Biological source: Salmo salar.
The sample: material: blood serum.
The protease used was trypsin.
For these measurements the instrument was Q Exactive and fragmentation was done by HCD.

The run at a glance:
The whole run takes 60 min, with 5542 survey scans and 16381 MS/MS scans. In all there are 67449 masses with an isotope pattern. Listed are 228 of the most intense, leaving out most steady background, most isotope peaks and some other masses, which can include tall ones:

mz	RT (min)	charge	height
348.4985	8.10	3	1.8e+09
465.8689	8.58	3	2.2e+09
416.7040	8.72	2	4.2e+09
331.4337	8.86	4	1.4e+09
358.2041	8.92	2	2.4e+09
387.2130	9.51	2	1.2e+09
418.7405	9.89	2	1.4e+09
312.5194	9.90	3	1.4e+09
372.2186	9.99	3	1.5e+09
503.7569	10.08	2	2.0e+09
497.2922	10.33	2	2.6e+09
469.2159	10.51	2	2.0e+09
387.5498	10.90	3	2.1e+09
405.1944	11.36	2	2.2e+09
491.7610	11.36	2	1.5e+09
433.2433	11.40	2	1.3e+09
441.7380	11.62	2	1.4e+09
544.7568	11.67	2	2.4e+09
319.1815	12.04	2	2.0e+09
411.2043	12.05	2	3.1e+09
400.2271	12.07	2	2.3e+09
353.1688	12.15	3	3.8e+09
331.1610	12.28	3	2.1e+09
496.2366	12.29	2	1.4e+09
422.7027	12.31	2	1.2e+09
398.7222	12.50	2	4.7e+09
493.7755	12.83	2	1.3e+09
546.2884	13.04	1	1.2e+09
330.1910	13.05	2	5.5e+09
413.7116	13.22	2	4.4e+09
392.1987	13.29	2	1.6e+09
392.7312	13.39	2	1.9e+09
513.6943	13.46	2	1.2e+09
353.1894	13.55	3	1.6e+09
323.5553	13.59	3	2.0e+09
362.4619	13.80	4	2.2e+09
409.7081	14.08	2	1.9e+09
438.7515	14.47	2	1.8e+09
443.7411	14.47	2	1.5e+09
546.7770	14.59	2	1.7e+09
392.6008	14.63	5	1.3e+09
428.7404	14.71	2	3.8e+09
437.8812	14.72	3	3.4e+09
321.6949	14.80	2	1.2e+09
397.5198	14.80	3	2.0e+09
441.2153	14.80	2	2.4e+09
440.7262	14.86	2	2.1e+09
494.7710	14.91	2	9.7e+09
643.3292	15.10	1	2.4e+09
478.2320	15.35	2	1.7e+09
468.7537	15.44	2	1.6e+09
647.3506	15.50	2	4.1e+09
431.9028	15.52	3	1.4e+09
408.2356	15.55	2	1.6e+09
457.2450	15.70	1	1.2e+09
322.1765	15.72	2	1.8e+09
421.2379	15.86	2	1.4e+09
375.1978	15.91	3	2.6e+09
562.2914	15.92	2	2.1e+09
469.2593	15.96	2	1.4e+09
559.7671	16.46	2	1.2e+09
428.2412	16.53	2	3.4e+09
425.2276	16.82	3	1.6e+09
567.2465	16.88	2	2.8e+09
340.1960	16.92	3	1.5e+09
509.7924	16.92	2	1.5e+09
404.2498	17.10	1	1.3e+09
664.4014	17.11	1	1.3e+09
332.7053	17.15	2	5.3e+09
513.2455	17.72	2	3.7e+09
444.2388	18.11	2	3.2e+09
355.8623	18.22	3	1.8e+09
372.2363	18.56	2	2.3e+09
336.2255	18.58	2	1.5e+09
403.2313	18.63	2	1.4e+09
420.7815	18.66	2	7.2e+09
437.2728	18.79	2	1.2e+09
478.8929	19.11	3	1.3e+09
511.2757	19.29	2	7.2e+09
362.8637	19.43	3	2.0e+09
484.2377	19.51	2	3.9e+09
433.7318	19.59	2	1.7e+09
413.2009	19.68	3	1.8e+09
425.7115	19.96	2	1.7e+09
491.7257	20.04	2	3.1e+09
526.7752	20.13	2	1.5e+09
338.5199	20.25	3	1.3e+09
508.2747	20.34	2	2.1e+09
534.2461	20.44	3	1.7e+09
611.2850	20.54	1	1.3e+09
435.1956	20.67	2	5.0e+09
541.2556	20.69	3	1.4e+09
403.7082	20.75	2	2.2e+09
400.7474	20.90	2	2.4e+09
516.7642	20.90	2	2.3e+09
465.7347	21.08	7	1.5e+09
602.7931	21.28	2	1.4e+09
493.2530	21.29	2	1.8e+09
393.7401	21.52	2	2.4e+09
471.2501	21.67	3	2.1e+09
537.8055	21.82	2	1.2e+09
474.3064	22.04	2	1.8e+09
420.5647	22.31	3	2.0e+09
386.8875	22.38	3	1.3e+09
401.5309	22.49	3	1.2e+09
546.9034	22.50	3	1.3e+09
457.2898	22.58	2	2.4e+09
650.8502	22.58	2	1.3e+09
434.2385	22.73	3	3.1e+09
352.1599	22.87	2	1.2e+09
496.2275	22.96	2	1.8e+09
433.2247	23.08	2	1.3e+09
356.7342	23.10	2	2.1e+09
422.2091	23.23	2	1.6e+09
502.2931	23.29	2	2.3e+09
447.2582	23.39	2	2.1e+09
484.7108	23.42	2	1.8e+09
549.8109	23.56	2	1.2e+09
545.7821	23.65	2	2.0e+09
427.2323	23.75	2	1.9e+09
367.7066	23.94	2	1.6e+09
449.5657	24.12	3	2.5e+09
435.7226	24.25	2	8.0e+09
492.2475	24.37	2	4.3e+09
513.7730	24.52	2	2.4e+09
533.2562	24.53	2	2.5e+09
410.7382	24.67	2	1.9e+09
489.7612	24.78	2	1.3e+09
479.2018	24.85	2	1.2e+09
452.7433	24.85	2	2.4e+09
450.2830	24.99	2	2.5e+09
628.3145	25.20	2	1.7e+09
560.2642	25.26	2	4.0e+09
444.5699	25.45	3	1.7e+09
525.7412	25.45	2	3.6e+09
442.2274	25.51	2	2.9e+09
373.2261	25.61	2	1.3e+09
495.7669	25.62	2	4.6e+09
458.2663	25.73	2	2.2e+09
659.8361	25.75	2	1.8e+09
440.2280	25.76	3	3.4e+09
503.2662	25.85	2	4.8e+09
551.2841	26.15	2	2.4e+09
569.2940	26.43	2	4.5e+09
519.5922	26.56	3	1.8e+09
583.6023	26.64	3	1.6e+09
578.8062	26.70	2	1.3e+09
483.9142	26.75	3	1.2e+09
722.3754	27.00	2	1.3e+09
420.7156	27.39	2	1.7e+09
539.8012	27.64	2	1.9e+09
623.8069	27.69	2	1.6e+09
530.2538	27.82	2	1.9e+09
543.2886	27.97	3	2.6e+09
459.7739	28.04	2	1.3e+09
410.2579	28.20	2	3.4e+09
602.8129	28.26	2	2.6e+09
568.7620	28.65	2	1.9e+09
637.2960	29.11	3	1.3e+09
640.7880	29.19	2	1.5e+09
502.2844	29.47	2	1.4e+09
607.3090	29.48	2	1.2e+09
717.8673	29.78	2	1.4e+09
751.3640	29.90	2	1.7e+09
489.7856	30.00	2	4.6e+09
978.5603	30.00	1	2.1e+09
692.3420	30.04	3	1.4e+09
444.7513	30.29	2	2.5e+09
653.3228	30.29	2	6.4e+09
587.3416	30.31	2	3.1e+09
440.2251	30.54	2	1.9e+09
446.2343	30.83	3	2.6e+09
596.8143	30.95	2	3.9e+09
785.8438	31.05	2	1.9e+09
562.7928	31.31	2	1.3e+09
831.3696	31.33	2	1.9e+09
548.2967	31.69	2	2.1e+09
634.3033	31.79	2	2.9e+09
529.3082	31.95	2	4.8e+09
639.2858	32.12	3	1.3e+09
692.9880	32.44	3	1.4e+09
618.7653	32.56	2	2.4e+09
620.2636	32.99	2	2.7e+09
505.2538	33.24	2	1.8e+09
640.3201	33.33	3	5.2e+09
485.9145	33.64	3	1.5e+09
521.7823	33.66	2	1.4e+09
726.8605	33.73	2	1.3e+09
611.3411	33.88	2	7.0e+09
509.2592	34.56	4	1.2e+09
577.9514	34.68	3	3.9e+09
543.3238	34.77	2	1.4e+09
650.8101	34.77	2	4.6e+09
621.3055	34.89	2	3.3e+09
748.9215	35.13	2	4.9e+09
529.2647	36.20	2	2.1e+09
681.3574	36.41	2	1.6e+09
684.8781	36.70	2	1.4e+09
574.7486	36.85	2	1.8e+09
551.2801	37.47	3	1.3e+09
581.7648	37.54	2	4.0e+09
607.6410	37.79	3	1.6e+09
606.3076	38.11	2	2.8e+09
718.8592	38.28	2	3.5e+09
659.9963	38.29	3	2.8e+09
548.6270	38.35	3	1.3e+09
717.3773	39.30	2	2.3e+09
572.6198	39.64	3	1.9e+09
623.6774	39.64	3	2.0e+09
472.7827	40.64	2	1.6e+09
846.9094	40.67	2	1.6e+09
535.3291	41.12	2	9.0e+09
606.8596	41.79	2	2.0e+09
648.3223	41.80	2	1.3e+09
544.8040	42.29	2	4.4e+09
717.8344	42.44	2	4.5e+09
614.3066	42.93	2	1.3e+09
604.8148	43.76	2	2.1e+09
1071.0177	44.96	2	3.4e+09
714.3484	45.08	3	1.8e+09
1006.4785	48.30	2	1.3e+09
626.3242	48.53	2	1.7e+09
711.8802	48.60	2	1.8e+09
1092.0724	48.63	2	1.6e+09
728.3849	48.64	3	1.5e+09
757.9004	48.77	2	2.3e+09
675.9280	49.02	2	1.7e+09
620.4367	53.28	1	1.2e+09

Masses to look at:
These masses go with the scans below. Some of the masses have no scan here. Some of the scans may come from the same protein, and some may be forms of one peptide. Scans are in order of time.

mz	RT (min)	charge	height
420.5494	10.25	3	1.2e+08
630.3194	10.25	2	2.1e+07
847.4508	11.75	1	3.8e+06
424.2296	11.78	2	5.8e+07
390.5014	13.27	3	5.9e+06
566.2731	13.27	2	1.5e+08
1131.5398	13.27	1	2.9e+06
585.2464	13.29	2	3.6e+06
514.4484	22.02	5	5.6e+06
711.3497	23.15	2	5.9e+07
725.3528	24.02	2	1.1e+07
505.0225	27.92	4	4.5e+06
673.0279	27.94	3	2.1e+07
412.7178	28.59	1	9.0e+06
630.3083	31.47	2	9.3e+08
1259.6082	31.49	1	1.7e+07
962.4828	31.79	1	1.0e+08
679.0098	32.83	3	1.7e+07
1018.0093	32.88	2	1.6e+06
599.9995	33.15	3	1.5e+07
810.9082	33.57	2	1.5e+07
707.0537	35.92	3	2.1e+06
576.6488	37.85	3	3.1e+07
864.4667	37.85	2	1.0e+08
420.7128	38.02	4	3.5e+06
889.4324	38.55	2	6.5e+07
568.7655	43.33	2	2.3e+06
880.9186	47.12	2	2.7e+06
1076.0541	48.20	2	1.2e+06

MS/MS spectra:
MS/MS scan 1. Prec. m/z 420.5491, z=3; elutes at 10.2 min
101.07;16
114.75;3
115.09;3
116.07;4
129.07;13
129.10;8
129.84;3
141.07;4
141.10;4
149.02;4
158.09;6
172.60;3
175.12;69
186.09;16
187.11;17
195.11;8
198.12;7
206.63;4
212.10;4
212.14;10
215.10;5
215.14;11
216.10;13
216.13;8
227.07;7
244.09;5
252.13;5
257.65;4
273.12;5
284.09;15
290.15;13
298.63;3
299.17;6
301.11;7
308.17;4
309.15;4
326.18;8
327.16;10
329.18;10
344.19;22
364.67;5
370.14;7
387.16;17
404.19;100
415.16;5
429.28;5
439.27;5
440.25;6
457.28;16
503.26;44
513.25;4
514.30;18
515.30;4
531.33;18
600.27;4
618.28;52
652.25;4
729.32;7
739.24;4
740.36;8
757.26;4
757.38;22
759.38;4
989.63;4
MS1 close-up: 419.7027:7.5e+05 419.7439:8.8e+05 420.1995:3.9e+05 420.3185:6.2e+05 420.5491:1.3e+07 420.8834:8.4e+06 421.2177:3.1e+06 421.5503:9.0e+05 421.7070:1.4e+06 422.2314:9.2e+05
Peak identities: [(175.12, "y1"), (290.15, "y2"), (404.19, "y3"), (503.26, "y4"), (252.13, "y4^2+"), (618.28, "y5"), (216.13, "b2"), (344.19, "b3"), (172.60, "b3^2+"), (457.28, "b4"), (514.30, "b5"), (257.65, "b5^2+"), (757.38, "b7"), (158.09, "y1-NH3"), (273.12, "y2-NH3"), (387.16, "y3-NH3"), (600.27, "y5-H2O"), (729.32, "y6-NH3"), (364.67, "y6-H2O^2+"), (198.12, "b2-H2O"), (326.18, "b3-H2O"), (327.16, "b3-NH3"), (439.27, "b4-H2O"), (440.25, "b4-NH3"), (740.36, "b7-NH3"), (429.28, "a4"), (186.09, "internal-GQ"), (187.11, "internal-DV-CO"), (215.10, "internal-DV"), (216.10, "internal-SQ"), (244.09, "internal-QD"), (299.17, "internal-QLG"), (301.11, "internal-GQD"), (329.18, "internal-SQL"), (101.07, "immonium Q")]
Peptide: KSQLGQDVNDR
Chance of being right: 0.99
From: Apolipoprotein A-IV-like (LOC106605691, A0A1S3RXT5)

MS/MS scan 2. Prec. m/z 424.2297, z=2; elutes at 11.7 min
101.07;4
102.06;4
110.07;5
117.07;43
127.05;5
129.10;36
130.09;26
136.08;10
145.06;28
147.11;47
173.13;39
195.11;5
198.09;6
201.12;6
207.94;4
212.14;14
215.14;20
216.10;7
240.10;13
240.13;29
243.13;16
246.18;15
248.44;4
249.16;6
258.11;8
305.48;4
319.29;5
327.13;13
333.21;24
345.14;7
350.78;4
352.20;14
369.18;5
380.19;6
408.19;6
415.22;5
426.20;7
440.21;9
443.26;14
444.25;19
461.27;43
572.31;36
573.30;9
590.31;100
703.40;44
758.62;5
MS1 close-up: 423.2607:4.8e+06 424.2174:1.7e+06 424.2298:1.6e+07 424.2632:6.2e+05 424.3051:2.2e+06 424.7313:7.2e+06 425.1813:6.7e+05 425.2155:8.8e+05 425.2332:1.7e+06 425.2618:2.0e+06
Peak identities: [(147.11, "y1"), (246.18, "y2"), (333.21, "y3"), (461.27, "y4"), (590.31, "y5"), (703.40, "y6"), (352.20, "y6^2+"), (145.06, "b2"), (129.10, "y1-H2O"), (130.09, "y1-NH3"), (443.26, "y4-H2O"), (444.25, "y4-NH3"), (572.31, "y5-H2O"), (127.05, "b2-H2O"), (240.13, "b3-H2O"), (369.18, "b4-H2O"), (117.07, "a2"), (415.22, "precursor-H2O^2+"), (173.13, "internal-SL-CO"), (198.09, "internal-QS-H2O"), (201.12, "internal-SL"), (215.14, "internal-LE-CO"), (216.10, "internal-QS"), (240.10, "internal-EQ-H2O"), (243.13, "internal-LE"), (258.11, "internal-EQ"), (327.13, "internal-EQS-H2O"), (345.14, "internal-EQS"), (101.07, "immonium Q"), (102.06, "immonium E")]
Peptide: GSLEQSVK
Chance of being right: 0.99
From: Apolipoprotein A-IV-like (LOC106605691, A0A1S3RXT5)

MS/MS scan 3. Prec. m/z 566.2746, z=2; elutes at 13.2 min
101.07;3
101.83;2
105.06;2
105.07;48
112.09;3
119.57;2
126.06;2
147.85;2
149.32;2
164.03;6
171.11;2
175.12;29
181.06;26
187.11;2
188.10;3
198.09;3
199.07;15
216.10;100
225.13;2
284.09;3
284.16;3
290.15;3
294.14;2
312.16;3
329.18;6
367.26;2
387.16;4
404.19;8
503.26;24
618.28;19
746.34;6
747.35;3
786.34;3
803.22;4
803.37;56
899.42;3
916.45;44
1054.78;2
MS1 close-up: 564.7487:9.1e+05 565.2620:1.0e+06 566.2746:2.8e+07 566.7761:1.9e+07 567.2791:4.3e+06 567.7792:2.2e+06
Compared with scan 1, this peptide measures about 128.09 Da lighter. Recurring here: that scan's y1, y2, y3, y4 and y5. Moved by the same mass: scan 1's b3 to 216.10 (b2 here), b4 to 329.18 (b3 here).
Peak identities: [(175.12, "y1"), (290.15, "y2"), (404.19, "y3"), (503.26, "y4"), (618.28, "y5"), (746.34, "y6"), (803.37, "y7"), (916.45, "y8"), (216.10, "b2"), (329.18, "b3"), (387.16, "y3-NH3"), (786.34, "y7-NH3"), (899.42, "y8-NH3"), (198.09, "b2-H2O"), (199.07, "b2-NH3"), (312.16, "b3-NH3"), (188.10, "a2"), (171.11, "internal-LG"), (101.07, "immonium Q"), (112.09, "immonium R-NH3")]
Peptide: SQLGQDVNDR
Chance of being right: 0.99
From: Apolipoprotein A-IV-like (LOC106605691, A0A1S3RXT5)

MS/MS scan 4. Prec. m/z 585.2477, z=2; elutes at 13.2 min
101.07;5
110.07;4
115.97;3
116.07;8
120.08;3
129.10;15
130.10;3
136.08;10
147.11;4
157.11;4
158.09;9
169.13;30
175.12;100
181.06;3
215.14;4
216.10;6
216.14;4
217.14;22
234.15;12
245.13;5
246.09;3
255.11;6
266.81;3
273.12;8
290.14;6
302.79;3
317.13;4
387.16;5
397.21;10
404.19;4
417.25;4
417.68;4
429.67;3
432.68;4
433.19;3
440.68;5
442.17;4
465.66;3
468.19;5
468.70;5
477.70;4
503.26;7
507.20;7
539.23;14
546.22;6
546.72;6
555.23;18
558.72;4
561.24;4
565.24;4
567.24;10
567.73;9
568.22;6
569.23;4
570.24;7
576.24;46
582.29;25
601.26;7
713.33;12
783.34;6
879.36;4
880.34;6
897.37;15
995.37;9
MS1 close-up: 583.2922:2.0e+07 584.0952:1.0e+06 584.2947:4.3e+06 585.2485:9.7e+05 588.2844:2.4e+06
Compared with scan 3, this peptide measures about 37.95 Da heavier. The peaks in common include that scan's b2, y1, y2, y3 and y4.
Peak identities: [(175.12, "y1"), (290.14, "y2"), (404.19, "y3"), (503.26, "y4"), (477.70, "y8^2+"), (216.10, "b2"), (880.34, "b8"), (995.37, "b9"), (157.11, "y1-H2O"), (158.09, "y1-NH3"), (273.12, "y2-NH3"), (387.16, "y3-NH3"), (468.70, "y8-H2O^2+"), (576.24, "precursor-H2O^2+"), (101.07, "immonium Q")]
Peptide: SQLGQDVNDR with a calcium ion in place of two protons (+37.947 Da); the site is not settled
Chance of being right: 0.85
Lower-ranked matches: SQGLQDVNDR with a calcium ion in place of two protons (+37.947 Da); the site is not settled - 0.05
Two adjacent residues could be the other way round.
From: Apolipoprotein A-IV-like (LOC106605691, A0A1S3RXT5)

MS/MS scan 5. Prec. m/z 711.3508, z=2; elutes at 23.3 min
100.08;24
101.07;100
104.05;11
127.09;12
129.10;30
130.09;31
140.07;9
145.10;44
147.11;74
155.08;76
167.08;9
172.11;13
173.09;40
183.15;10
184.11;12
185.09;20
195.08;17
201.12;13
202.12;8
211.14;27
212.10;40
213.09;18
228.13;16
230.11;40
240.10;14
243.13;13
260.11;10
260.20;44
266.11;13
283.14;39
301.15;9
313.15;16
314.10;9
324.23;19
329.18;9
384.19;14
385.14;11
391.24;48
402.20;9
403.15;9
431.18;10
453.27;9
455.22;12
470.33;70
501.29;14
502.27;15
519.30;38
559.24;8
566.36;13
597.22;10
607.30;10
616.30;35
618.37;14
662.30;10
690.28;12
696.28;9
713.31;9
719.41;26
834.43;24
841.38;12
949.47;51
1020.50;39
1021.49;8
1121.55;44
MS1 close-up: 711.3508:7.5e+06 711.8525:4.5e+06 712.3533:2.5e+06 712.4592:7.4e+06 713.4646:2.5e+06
Peak identities: [(147.11, "y1"), (260.20, "y2"), (391.24, "y3"), (519.30, "y4"), (618.37, "y5"), (719.41, "y6"), (834.43, "y7"), (949.47, "y8"), (1020.50, "y9"), (1121.55, "y10"), (173.09, "b2"), (301.15, "b3"), (402.20, "b4"), (129.10, "y1-H2O"), (130.09, "y1-NH3"), (501.29, "y4-H2O"), (502.27, "y4-NH3"), (616.30, "y11-H2O^2+"), (155.08, "b2-H2O"), (283.14, "b3-H2O"), (384.19, "b4-H2O"), (455.22, "b5-H2O"), (145.10, "a2"), (201.12, "internal-TV"), (202.12, "internal-TQ-CO"), (212.10, "internal-TQ-H2O"), (228.13, "internal-VQ"), (230.11, "internal-TQ"), (260.11, "internal-QM"), (329.18, "internal-TVQ"), (403.15, "internal-TADD"), (431.18, "internal-DDTV"), (101.07, "immonium Q"), (104.05, "immonium M")]
Peptide: ATQTADDTVQMIK
Chance of being right: 0.99
From: a variant or close relative of Apolipoprotein A-IV-like (LOC106605691, A0A1S3RXT5)

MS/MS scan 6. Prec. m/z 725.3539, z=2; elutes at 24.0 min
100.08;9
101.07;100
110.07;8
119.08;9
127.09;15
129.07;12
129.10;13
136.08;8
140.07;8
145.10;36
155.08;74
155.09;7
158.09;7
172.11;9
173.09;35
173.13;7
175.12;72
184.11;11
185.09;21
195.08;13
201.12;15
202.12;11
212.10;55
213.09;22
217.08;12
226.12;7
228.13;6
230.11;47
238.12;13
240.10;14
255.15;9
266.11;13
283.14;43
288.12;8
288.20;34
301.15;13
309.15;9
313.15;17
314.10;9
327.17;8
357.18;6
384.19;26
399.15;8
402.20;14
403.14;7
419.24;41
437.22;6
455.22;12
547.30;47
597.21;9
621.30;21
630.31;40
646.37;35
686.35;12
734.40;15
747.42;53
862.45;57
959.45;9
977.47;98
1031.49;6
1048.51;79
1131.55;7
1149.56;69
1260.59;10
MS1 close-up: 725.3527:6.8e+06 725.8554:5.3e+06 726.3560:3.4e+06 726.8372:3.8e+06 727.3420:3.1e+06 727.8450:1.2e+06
Peak identities: [(175.12, "y1"), (288.20, "y2"), (419.24, "y3"), (547.30, "y4"), (646.37, "y5"), (747.42, "y6"), (862.45, "y7"), (977.47, "y8"), (1048.51, "y9"), (1149.56, "y10"), (173.09, "b2"), (301.15, "b3"), (402.20, "b4"), (158.09, "y1-NH3"), (1131.55, "y10-H2O"), (1260.59, "y11-NH3"), (630.31, "y11-H2O^2+"), (155.08, "b2-H2O"), (283.14, "b3-H2O"), (384.19, "b4-H2O"), (455.22, "b5-H2O"), (145.10, "a2"), (173.13, "internal-TV-CO"), (201.12, "internal-TV"), (202.12, "internal-TQ-CO"), (212.10, "internal-TQ-H2O"), (217.08, "internal-DT"), (228.13, "internal-VQ"), (230.11, "internal-TQ"), (288.12, "internal-TAD"), (403.14, "internal-TADD"), (101.07, "immonium Q")]
Peptide: ATQTADDTVQMIR
Chance of being right: 0.99
From: Apolipoprotein A-IV-like (LOC106605691, A0A1S3RXT5)

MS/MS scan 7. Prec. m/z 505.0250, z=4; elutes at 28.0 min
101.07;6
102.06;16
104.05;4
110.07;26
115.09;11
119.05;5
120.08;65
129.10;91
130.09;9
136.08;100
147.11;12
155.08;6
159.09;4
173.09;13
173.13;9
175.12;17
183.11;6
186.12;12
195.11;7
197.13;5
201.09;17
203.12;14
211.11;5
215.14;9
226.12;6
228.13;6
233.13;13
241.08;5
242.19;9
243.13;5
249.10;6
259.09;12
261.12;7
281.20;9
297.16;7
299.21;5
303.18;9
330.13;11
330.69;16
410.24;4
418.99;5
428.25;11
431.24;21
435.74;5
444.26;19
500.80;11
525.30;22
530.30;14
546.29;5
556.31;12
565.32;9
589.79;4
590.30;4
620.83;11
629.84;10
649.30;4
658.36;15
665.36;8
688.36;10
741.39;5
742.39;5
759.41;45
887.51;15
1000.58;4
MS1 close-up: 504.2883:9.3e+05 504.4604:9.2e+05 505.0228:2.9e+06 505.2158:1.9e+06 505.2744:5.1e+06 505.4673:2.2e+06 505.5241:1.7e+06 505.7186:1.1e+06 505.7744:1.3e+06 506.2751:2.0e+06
Peak identities: [(175.12, "y1"), (303.18, "y2"), (431.24, "y3"), (530.30, "y4"), (658.36, "y5"), (887.51, "y7"), (444.26, "y7^2+"), (500.80, "y8^2+"), (565.32, "y9^2+"), (665.36, "y11^2+"), (186.12, "b2"), (299.21, "b3"), (428.25, "b4"), (525.30, "b5"), (688.36, "b6"), (759.41, "b7"), (629.84, "b11^2+"), (435.74, "y7-NH3^2+"), (556.31, "y9-H2O^2+"), (281.20, "b3-H2O"), (410.24, "b4-H2O"), (741.39, "b7-H2O"), (620.83, "b11-H2O^2+"), (173.09, "internal-AE-CO"), (201.09, "internal-AE"), (215.14, "internal-LE-CO"), (228.13, "internal-QV"), (233.13, "internal-PY-CO"), (241.08, "internal-EE-H2O"), (242.19, "internal-KL"), (243.13, "internal-LE"), (259.09, "internal-EE"), (261.12, "internal-PY"), (330.13, "internal-AEE"), (101.07, "immonium Q"), (102.06, "immonium E"), (136.08, "immonium Y")]
Peptide: GKLEPYAEEIKTQVQQR
Chance of being right: 0.99
From: Apolipoprotein A-IV-like (LOC106605691, A0A1S3RXT5)

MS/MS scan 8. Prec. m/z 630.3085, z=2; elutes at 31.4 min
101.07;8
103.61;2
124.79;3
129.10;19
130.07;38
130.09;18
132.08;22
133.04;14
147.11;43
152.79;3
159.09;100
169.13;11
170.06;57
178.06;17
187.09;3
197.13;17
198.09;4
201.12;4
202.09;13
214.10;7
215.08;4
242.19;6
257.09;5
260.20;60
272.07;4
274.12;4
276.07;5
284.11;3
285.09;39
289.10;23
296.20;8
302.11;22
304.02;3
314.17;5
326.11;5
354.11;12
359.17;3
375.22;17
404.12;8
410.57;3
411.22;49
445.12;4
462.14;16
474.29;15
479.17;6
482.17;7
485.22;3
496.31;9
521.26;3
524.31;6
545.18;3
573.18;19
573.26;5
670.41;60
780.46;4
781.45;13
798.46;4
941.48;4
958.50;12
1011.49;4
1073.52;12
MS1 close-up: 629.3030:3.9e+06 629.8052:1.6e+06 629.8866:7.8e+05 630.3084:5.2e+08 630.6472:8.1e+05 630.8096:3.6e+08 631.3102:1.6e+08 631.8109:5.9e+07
Peak identities: [(147.11, "y1"), (260.20, "y2"), (375.22, "y3"), (474.29, "y4"), (670.41, "y6"), (958.50, "y8"), (1073.52, "y9"), (302.11, "b2"), (462.14, "b3"), (129.10, "y1-H2O"), (130.09, "y1-NH3"), (242.19, "y2-H2O"), (780.46, "y7-H2O"), (781.45, "y7-NH3"), (941.48, "y8-NH3"), (284.11, "b2-H2O"), (573.18, "b4-NH3"), (274.12, "a2"), (169.13, "internal-PV-CO"), (197.13, "internal-PV"), (276.07, "internal-DC[+57.0215]"), (289.10, "internal-C[+57.0215]Q"), (296.20, "internal-PVV"), (314.17, "internal-VVD"), (404.12, "internal-DC[+57.0215]Q"), (411.22, "internal-PVVD"), (485.22, "internal-C[+57.0215]QPV"), (524.31, "internal-PVVDI"), (101.07, "immonium Q"), (133.04, "immonium C(cam)"), (159.09, "immonium W")]
Peptide: WDC[+57.0215]QPVVDIK
Chance of being right: 0.99
From: Fish-egg lectin isoform X1 (fel, A0ABM3F1X3)

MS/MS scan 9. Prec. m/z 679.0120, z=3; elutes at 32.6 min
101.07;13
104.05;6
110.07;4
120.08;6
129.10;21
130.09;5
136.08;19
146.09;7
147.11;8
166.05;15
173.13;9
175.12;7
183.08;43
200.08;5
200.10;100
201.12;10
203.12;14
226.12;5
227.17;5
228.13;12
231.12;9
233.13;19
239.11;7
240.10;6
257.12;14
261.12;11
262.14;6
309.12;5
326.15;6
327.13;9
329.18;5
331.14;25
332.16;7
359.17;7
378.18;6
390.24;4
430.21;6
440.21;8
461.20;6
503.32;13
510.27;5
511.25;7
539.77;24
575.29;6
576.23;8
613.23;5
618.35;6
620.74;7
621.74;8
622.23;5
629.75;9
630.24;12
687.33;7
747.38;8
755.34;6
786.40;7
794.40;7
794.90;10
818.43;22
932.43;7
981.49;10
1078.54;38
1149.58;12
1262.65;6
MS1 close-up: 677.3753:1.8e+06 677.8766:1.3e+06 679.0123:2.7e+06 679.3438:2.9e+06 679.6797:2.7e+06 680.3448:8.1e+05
Peak identities: [(147.11, "y1"), (262.14, "y2"), (390.24, "y3"), (503.32, "y4"), (618.35, "y5"), (747.38, "y6"), (818.43, "y7"), (981.49, "y8"), (1078.54, "y9"), (539.77, "y9^2+"), (1149.58, "y10"), (575.29, "y10^2+"), (1262.65, "y11"), (200.10, "b2"), (331.14, "b3"), (430.21, "b4"), (129.10, "y1-H2O"), (130.09, "y1-NH3"), (794.40, "y14-H2O^2+"), (794.90, "y14-NH3^2+"), (183.08, "b2-NH3"), (755.34, "b7-H2O"), (173.13, "internal-SL-CO"), (201.12, "internal-SL"), (203.12, "internal-MV-CO"), (228.13, "internal-VQ"), (231.12, "internal-MV"), (233.13, "internal-PY-CO"), (257.12, "internal-QQ"), (261.12, "internal-PY"), (329.18, "internal-QSL"), (359.17, "internal-QMV"), (461.20, "internal-PYAE"), (576.23, "internal-PYAED"), (101.07, "immonium Q"), (104.05, "immonium M"), (136.08, "immonium Y")]
Peptide: AQMVQQSLAPYAEDLKDK
Chance of being right: 0.99
From: Apolipoprotein A-IV-like (LOC106605691, A0A1S3RXT5)

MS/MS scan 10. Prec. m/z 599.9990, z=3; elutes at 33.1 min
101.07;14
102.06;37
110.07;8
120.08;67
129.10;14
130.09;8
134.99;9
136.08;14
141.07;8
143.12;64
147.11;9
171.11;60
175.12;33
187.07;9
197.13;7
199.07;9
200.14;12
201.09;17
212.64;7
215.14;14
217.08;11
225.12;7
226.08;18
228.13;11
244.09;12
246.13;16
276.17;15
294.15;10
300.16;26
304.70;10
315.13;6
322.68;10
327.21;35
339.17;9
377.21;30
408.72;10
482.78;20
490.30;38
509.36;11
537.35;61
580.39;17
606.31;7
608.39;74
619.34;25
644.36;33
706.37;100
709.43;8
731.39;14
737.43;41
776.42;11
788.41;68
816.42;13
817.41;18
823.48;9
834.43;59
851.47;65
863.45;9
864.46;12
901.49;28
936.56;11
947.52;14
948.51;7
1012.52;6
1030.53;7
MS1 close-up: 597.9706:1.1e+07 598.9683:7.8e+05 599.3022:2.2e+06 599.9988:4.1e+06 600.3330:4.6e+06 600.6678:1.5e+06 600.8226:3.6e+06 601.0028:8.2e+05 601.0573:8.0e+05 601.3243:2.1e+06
Peak identities: [(175.12, "y1"), (276.17, "y2"), (377.21, "y3"), (490.30, "y4"), (619.34, "y5"), (706.37, "y6"), (834.43, "y7"), (947.52, "y8"), (327.21, "b3"), (212.64, "b4^2+"), (537.35, "b5"), (608.39, "b6"), (304.70, "b6^2+"), (737.43, "b7"), (851.47, "b8"), (482.78, "b9^2+"), (816.42, "y7-H2O"), (817.41, "y7-NH3"), (408.72, "y7-H2O^2+"), (120.08, "b2-NH3^2+"), (580.39, "a6"), (709.43, "a7"), (823.48, "a8"), (197.13, "internal-LT-H2O"), (199.07, "internal-SE-H2O"), (200.14, "internal-NL-CO"), (201.09, "internal-AE"), (215.14, "internal-LT"), (217.08, "internal-SE"), (226.08, "internal-EN-H2O"), (228.13, "internal-NL"), (244.09, "internal-EN"), (315.13, "internal-AEN"), (101.07, "immonium Q"), (102.06, "immonium E")]
Peptide: RVAPLAENLQSELTTR
Chance of being right: 0.99
From: a variant or close relative of Apolipoprotein A-IV-like (LOC106605691, A0A1S3RXT5)
Probable second peptide in the scan: GLELGSPQMIR, charge 2, m/z 600.82; its peaks: b2 171.11, b3 300.16, y5 644.36, y6 731.39, y7 788.41, y8 901.49

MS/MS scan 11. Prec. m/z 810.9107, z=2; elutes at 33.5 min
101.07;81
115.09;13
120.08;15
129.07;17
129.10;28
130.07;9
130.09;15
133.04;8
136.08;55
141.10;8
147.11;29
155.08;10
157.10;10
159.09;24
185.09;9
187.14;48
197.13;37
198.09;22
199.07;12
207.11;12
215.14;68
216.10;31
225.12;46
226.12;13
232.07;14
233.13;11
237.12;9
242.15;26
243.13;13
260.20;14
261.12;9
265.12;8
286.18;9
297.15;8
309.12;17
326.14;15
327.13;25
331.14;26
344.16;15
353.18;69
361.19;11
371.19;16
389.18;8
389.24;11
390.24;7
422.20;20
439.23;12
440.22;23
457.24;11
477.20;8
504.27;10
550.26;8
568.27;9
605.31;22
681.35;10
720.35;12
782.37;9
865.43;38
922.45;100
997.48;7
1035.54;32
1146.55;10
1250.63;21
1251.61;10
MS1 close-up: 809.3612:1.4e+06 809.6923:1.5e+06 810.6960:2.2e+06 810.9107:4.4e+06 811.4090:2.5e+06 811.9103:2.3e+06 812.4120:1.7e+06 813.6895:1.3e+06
Peak identities: [(147.11, "y1"), (260.20, "y2"), (389.24, "y3"), (504.27, "y4"), (605.31, "y5"), (865.43, "y7"), (922.45, "y8"), (1035.54, "y9"), (1250.63, "y11"), (243.13, "b2"), (371.19, "b3"), (129.10, "y1-H2O"), (130.09, "y1-NH3"), (225.12, "b2-H2O"), (353.18, "b3-H2O"), (440.22, "b4-H2O"), (568.27, "b5-H2O"), (215.14, "a2"), (155.08, "internal-GP"), (198.09, "internal-QS-H2O"), (216.10, "internal-QS"), (233.13, "internal-PY-CO"), (237.12, "internal-YT-CO"), (242.15, "internal-LQ"), (261.12, "internal-PY"), (265.12, "internal-YT"), (326.14, "internal-QSQ-H2O"), (344.16, "internal-QSQ"), (457.24, "internal-LQSQ"), (477.20, "internal-PYTD"), (101.07, "immonium Q"), (136.08, "immonium Y")]
Peptide: ELQSQLGPYTDELK
Chance of being right: 0.99
From: a variant or close relative of Apolipoprotein A-IV-like (LOC106605691, A0A1S3RXT5)

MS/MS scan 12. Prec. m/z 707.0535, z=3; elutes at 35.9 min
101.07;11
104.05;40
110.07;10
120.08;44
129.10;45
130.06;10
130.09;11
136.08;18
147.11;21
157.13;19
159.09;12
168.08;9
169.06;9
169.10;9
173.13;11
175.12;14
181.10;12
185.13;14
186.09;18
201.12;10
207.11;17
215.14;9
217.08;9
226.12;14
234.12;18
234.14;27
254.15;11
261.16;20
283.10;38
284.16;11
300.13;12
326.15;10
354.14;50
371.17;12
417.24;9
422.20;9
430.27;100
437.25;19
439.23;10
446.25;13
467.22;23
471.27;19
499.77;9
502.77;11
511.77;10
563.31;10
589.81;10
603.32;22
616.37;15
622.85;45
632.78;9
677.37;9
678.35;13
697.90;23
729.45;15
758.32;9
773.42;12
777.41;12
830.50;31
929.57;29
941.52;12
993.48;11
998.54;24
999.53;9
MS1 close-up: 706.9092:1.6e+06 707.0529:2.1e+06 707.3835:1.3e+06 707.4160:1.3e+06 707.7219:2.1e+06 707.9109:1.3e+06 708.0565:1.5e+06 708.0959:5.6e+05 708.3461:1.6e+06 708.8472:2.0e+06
Peak identities: [(147.11, "y1"), (261.16, "y2"), (417.24, "y4"), (603.32, "y5"), (773.42, "y7"), (941.52, "y9"), (471.27, "y9^2+"), (998.54, "y10"), (499.77, "y10^2+"), (511.77, "b9^2+"), (589.81, "b11^2+"), (129.10, "y1-H2O"), (130.09, "y1-NH3"), (502.77, "b9-H2O^2+"), (226.12, "internal-GPA"), (254.15, "internal-VGP"), (677.37, "internal-PGSLK[+57.0215]H"), (104.05, "immonium M"), (110.07, "immonium H"), (159.09, "immonium W")]
Peptide: MPGSLK[+57.0215]HITVGPAGIWGVNK
Chance of being right: 0.15
Lower-ranked matches: MPGSLKH[+57.0215]ITVGPAGIWGVNK - 0.10; [+57.0215]-MPGSLKHITVGPAGIWGVNK - 0.05
These differ only in where the modification sits.
From: Fish-egg lectin isoform X1 (fel, A0ABM3F1X3), if the peptide is right

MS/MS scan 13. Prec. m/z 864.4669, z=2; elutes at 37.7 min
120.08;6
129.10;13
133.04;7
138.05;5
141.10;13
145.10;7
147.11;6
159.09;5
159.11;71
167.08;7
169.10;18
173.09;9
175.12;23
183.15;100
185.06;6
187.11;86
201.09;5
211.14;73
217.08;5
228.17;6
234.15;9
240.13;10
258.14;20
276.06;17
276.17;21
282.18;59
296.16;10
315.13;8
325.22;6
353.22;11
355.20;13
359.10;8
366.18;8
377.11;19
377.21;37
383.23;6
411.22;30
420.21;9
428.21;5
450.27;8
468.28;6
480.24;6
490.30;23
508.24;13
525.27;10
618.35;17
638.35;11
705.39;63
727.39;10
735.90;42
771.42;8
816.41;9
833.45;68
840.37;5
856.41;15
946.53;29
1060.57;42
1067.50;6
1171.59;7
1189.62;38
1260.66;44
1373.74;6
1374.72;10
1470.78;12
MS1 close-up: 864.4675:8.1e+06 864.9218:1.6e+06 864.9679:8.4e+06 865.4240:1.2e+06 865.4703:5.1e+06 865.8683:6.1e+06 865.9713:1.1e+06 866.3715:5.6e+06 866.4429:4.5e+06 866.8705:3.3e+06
Peak identities: [(175.12, "y1"), (276.17, "y2"), (377.21, "y3"), (490.30, "y4"), (618.35, "y5"), (705.39, "y6"), (833.45, "y7"), (946.53, "y8"), (1060.57, "y9"), (1189.62, "y10"), (1260.66, "y11"), (1373.74, "y12"), (735.90, "y13^2+"), (771.42, "y14^2+"), (187.11, "b2"), (258.14, "b3"), (355.20, "b4"), (468.28, "b5"), (727.39, "y13-NH3^2+"), (169.10, "b2-H2O"), (240.13, "b3-H2O"), (450.27, "b5-H2O"), (159.11, "a2"), (173.09, "internal-AE-CO"), (183.15, "internal-PL-CO"), (201.09, "internal-AE"), (211.14, "internal-PL"), (282.18, "internal-APL"), (315.13, "internal-AEN"), (353.22, "internal-APLA"), (411.22, "internal-PLAE"), (428.21, "internal-LAEN"), (525.27, "internal-PLAEN"), (638.35, "internal-PLAENL")]
Peptide: SVAPLAENLQSQLTTR
Chance of being right: 0.99
From: Apolipoprotein A-IV-like (LOC106605691, A0A1S3RXT5)

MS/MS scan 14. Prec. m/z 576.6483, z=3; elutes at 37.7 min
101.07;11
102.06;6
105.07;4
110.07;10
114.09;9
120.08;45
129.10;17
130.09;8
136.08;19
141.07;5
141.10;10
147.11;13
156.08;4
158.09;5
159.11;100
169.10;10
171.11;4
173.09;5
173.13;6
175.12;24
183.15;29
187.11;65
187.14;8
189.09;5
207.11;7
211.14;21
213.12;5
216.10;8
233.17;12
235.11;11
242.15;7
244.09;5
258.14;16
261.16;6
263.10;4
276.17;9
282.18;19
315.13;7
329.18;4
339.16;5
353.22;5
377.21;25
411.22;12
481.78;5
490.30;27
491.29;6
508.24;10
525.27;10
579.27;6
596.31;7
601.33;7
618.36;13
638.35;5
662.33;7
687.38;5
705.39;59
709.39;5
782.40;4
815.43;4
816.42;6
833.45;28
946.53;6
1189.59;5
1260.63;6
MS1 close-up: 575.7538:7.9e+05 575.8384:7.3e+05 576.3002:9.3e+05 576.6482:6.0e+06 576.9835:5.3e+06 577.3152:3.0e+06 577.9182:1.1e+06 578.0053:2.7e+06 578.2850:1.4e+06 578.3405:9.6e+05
Same neutral mass as scan 13, in a different charge state and at about the same time. Shared peaks include that scan's y1, y2, y3, y4, y5, y6, y7 and y8.
Peak identities: [(175.12, "y1"), (276.17, "y2"), (377.21, "y3"), (490.30, "y4"), (618.36, "y5"), (705.39, "y6"), (833.45, "y7"), (946.53, "y8"), (687.38, "y12^2+"), (187.11, "b2"), (258.14, "b3"), (782.40, "b8"), (158.09, "y1-NH3"), (601.33, "y5-NH3"), (815.43, "y7-H2O"), (816.42, "y7-NH3"), (169.10, "b2-H2O"), (159.11, "a2"), (171.11, "internal-VA"), (183.15, "internal-PL-CO"), (211.14, "internal-PL"), (216.10, "internal-QS"), (242.15, "internal-LQ"), (244.09, "internal-EN"), (282.18, "internal-APL"), (315.13, "internal-AEN"), (329.18, "internal-LQS"), (353.22, "internal-APLA"), (411.22, "internal-PLAE"), (525.27, "internal-PLAEN"), (638.35, "internal-PLAENL"), (101.07, "immonium Q"), (102.06, "immonium E")]
Peptide: SVAPLAENLQSQLTTR
Chance of being right: 0.99
From: Apolipoprotein A-IV-like (LOC106605691, A0A1S3RXT5)

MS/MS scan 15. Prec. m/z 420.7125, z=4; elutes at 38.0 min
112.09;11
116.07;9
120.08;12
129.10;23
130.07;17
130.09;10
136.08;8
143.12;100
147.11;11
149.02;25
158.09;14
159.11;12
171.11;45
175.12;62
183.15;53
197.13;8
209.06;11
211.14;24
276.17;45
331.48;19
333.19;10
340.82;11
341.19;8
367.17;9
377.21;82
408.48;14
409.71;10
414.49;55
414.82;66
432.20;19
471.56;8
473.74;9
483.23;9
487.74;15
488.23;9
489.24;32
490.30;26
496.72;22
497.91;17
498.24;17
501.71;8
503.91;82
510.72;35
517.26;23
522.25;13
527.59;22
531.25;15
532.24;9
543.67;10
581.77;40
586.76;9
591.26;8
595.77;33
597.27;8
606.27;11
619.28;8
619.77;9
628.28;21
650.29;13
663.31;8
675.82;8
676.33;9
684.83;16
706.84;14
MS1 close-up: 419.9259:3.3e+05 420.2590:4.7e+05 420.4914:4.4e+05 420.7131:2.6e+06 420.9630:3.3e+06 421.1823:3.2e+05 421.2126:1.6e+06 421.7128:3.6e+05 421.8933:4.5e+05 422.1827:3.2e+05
Against scan 10, this peptide measures about 118.15 Da lighter. Recurring here: scan 10's y1, y2, y3 and y4. Shifted by that mass: scan 10's b7 to 619.28 (b6 here).
Peak identities: [(175.12, "y1"), (276.17, "y2"), (377.21, "y3"), (490.30, "y4"), (650.29, "y11^2+"), (706.84, "y12^2+"), (171.11, "b2"), (619.28, "b6"), (158.09, "y1-NH3"), (606.27, "y10-NH3^2+"), (143.12, "a2"), (112.09, "immonium R-NH3")]
Peptide: VAPLAENLQSELTTR with a calcium ion in place of two protons (+37.947 Da); the site is not settled
Chance of being right: 0.90
From: Apolipoprotein A-IV-like (LOC106605691, A0A1S3RXT5) (or a close relative)

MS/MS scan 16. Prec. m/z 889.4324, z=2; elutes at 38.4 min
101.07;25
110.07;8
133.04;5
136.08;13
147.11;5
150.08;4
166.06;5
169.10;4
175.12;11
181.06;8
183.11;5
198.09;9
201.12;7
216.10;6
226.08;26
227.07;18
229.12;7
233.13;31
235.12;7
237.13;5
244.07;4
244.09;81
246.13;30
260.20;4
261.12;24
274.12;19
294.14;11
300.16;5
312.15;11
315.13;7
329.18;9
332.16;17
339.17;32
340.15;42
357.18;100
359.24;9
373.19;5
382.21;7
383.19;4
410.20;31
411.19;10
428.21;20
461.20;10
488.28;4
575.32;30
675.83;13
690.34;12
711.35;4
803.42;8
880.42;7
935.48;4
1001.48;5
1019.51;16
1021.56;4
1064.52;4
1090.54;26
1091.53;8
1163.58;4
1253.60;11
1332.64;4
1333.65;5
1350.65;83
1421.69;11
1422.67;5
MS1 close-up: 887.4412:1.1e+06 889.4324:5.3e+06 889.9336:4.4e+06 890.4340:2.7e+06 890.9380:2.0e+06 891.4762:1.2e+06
Peak identities: [(175.12, "y1"), (359.24, "y3"), (488.28, "y4"), (575.32, "y5"), (690.34, "y6"), (803.42, "y7"), (1019.51, "y9"), (1090.54, "y10"), (1253.60, "y11"), (1350.65, "y12"), (675.83, "y12^2+"), (1421.69, "y13"), (711.35, "y13^2+"), (244.09, "b2"), (357.18, "b3"), (428.21, "b4"), (1001.48, "y9-H2O"), (1332.64, "y12-H2O"), (226.08, "b2-H2O"), (227.07, "b2-NH3"), (339.17, "b3-H2O"), (340.15, "b3-NH3"), (410.20, "b4-H2O"), (411.19, "b4-NH3"), (101.07, "a1"), (216.10, "a2"), (329.18, "a3"), (880.42, "precursor-H2O^2+"), (169.10, "internal-AP"), (183.11, "internal-SL-H2O"), (201.12, "internal-SL"), (229.12, "internal-DL"), (233.13, "internal-PY-CO"), (261.12, "internal-PY"), (300.16, "internal-DLA"), (332.16, "internal-APY"), (461.20, "internal-PYAE"), (136.08, "immonium Y"), (1333.65, "y12-H2O isotope")]
Peptide: QDLAPYAESLDSEALR
Chance of being right: 0.99
From: Apolipoprotein A-IV-like (LOC106605691, A0A1S3RXT5)

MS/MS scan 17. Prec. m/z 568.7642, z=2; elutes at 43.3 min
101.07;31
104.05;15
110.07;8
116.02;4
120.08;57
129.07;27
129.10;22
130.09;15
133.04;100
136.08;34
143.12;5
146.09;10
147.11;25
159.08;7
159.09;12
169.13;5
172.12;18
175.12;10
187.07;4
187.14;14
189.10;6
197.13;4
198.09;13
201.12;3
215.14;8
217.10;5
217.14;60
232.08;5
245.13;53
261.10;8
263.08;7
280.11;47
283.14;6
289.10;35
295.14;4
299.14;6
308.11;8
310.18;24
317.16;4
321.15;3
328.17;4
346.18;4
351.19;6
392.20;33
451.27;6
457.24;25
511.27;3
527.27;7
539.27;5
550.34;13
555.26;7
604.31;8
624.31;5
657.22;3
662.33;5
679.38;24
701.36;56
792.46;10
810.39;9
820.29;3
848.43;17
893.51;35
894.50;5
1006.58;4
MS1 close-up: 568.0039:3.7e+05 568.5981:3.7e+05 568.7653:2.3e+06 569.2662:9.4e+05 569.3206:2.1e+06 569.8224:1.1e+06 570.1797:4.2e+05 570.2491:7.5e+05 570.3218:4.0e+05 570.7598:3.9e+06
Peak identities: [(147.11, "y1"), (310.18, "y2"), (457.24, "y3"), (604.31, "y4"), (701.36, "y5"), (351.19, "y5^2+"), (848.43, "y6"), (129.07, "b2"), (289.10, "b3"), (129.10, "y1-H2O"), (130.09, "y1-NH3"), (101.07, "a2"), (261.10, "a3"), (392.20, "internal-FPF"), (539.27, "internal-FPFF"), (555.26, "internal-PFFY"), (120.08, "immonium F"), (133.04, "immonium C(cam)"), (136.08, "immonium Y")]
Peptide: GAC[+57.0215]FPFFYK
Chance of being right: 0.99
From: Actinia tenebrosa protease inhibitors (LOC106563244, A0A1S3KZK6)

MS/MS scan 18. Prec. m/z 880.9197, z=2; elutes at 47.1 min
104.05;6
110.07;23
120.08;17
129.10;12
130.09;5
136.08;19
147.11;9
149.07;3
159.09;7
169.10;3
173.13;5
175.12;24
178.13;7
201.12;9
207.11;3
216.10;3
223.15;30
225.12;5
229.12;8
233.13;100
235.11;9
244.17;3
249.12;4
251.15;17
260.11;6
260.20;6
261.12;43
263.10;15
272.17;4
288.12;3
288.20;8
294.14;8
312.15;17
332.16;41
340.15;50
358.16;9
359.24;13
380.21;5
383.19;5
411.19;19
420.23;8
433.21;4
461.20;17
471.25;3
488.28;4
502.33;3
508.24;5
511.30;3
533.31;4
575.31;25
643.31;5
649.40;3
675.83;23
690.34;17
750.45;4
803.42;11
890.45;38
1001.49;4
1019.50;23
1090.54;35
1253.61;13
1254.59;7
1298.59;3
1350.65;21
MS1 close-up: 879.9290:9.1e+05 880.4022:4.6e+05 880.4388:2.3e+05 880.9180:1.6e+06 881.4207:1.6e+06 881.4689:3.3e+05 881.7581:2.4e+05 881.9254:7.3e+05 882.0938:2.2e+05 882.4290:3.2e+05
Compared with scan 16, the neutral mass is about 17.03 Da lighter. Recurring here: scan 16's y5, y6, y7, y9, y10, y11, y12 and y12^2+. Shifted by that mass: scan 16's b3 to 340.15, b4 to 411.19.
Peak identities: [(175.12, "y1"), (288.20, "y2"), (359.24, "y3"), (488.28, "y4"), (575.31, "y5"), (690.34, "y6"), (803.42, "y7"), (890.45, "y8"), (1019.50, "y9"), (1090.54, "y10"), (1253.61, "y11"), (1350.65, "y12"), (675.83, "y12^2+"), (340.15, "b3"), (411.19, "b4"), (508.24, "b5"), (1001.49, "y9-H2O"), (312.15, "a3"), (383.19, "a4"), (169.10, "internal-AP"), (173.13, "internal-SL-CO"), (201.12, "internal-SL"), (207.11, "internal-YA-CO"), (229.12, "internal-DL"), (233.13, "internal-PY-CO"), (235.11, "internal-YA"), (261.12, "internal-PY"), (288.12, "internal-AES"), (332.16, "internal-APY"), (461.20, "internal-PYAE"), (136.08, "immonium Y")]
Peptide: [-17.0265]-QDLAPYAESLDSEALR
Chance of being right: 0.95
Lower-ranked matches: [-17.0265]-QLDAPYAESLDSEALR - 0.05
Two adjacent residues could be the other way round.
From: Apolipoprotein A-IV-like (LOC106605691, A0A1S3RXT5)

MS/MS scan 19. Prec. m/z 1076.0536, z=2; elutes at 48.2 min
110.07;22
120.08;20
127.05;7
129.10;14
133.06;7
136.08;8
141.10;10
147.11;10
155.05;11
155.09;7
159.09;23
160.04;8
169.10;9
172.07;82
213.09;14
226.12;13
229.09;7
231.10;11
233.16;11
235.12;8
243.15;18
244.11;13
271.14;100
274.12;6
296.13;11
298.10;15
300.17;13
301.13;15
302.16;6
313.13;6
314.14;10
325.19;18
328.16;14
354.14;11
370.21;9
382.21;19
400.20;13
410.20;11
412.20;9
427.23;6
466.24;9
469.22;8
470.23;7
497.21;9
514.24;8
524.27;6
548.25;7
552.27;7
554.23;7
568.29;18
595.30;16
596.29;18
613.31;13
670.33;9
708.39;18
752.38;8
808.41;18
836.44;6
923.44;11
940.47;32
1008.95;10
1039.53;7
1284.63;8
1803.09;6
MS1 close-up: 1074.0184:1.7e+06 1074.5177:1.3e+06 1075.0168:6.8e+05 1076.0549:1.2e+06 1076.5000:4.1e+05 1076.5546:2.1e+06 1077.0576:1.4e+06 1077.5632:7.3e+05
Peak identities: [(133.06, "y1"), (940.47, "y9"), (1039.53, "y10"), (172.07, "b2"), (271.14, "b3"), (370.21, "b4"), (427.23, "b5"), (613.31, "b6"), (670.33, "b7"), (923.44, "y9-NH3"), (155.05, "b2-NH3"), (410.20, "b5-NH3"), (595.30, "b6-H2O"), (596.29, "b6-NH3"), (752.38, "b8-NH3"), (243.15, "a3"), (213.09, "internal-TE-H2O"), (231.10, "internal-TE"), (235.12, "internal-PH"), (244.11, "internal-GW"), (301.13, "internal-GWG"), (400.20, "internal-VGWG"), (110.07, "immonium H"), (120.08, "immonium F"), (159.09, "immonium W")]
Peptide: GNVVGWGVTEIVPHGGAQFIN
Chance of being right: 0.90
From: Pentraxin-related protein PTX3 (LOC106613249, A0A1S3T2H8)

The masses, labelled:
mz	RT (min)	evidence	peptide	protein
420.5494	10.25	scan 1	KSQLGQDVNDR	Apolipoprotein A-IV-like (A0A1S3RXT5)
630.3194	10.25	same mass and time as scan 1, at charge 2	KSQLGQDVNDR	Apolipoprotein A-IV-like (A0A1S3RXT5)
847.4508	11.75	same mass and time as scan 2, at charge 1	GSLEQSVK	Apolipoprotein A-IV-like (A0A1S3RXT5)
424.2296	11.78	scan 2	GSLEQSVK	Apolipoprotein A-IV-like (A0A1S3RXT5)
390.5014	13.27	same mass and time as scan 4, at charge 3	SQLGQDVNDR, carrying a calcium ion in place of two protons (+37.947 Da) at an undetermined site	Apolipoprotein A-IV-like (A0A1S3RXT5)
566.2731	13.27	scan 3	SQLGQDVNDR	Apolipoprotein A-IV-like (A0A1S3RXT5)
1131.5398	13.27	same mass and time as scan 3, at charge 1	SQLGQDVNDR	Apolipoprotein A-IV-like (A0A1S3RXT5)
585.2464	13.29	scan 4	SQLGQDVNDR + a calcium ion in place of two protons (+37.947 Da) (site open)	Apolipoprotein A-IV-like (A0A1S3RXT5)
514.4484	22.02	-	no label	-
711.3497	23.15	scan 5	ATQTADDTVQMIK	a variant or close relative of Apolipoprotein A-IV-like (A0A1S3RXT5)
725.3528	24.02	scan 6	ATQTADDTVQMIR	Apolipoprotein A-IV-like (A0A1S3RXT5)
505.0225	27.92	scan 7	GKLEPYAEEIKTQVQQR	Apolipoprotein A-IV-like (A0A1S3RXT5)
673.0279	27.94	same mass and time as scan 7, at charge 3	GKLEPYAEEIKTQVQQR	Apolipoprotein A-IV-like (A0A1S3RXT5)
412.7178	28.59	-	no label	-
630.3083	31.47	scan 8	WDC[+57.0215]QPVVDIK	fel
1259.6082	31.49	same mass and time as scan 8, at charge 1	WDC[+57.0215]QPVVDIK	fel
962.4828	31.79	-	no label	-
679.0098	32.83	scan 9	AQMVQQSLAPYAEDLKDK	Apolipoprotein A-IV-like (A0A1S3RXT5)
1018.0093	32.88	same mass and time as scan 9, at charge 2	AQMVQQSLAPYAEDLKDK	Apolipoprotein A-IV-like (A0A1S3RXT5)
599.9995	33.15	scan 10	RVAPLAENLQSELTTR	a variant or close relative of Apolipoprotein A-IV-like (A0A1S3RXT5)
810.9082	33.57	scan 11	ELQSQLGPYTDELK	a variant or close relative of Apolipoprotein A-IV-like (A0A1S3RXT5)
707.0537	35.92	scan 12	MPGSLK[+57.0215]HITVGPAGIWGVNK (only a guess)	fel, if the peptide is right
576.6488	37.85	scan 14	SVAPLAENLQSQLTTR	Apolipoprotein A-IV-like (A0A1S3RXT5)
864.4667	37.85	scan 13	SVAPLAENLQSQLTTR	Apolipoprotein A-IV-like (A0A1S3RXT5)
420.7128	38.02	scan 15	VAPLAENLQSELTTR and a calcium ion in place of two protons (+37.947 Da), position not fixed by the fragments	Apolipoprotein A-IV-like (A0A1S3RXT5) (or a close relative)
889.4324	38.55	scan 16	QDLAPYAESLDSEALR	Apolipoprotein A-IV-like (A0A1S3RXT5)
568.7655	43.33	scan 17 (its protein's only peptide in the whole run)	GAC[+57.0215]FPFFYK	Actinia tenebrosa protease inhibitors (A0A1S3KZK6) (rests on one peptide)
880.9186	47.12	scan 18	[-17.0265]-QDLAPYAESLDSEALR	Apolipoprotein A-IV-like (A0A1S3RXT5)
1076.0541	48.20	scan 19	GNVVGWGVTEIVPHGGAQFIN	Pentraxin-related protein PTX3 (A0A1S3T2H8)

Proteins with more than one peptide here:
- Scans 1, 2, 3, 4, 5, 6, 7, 9, 10, 11, 13, 14, 15, 16 and 18: 12 peptides of Apolipoprotein A-IV-like (LOC106605691, A0A1S3RXT5) or of its close relatives.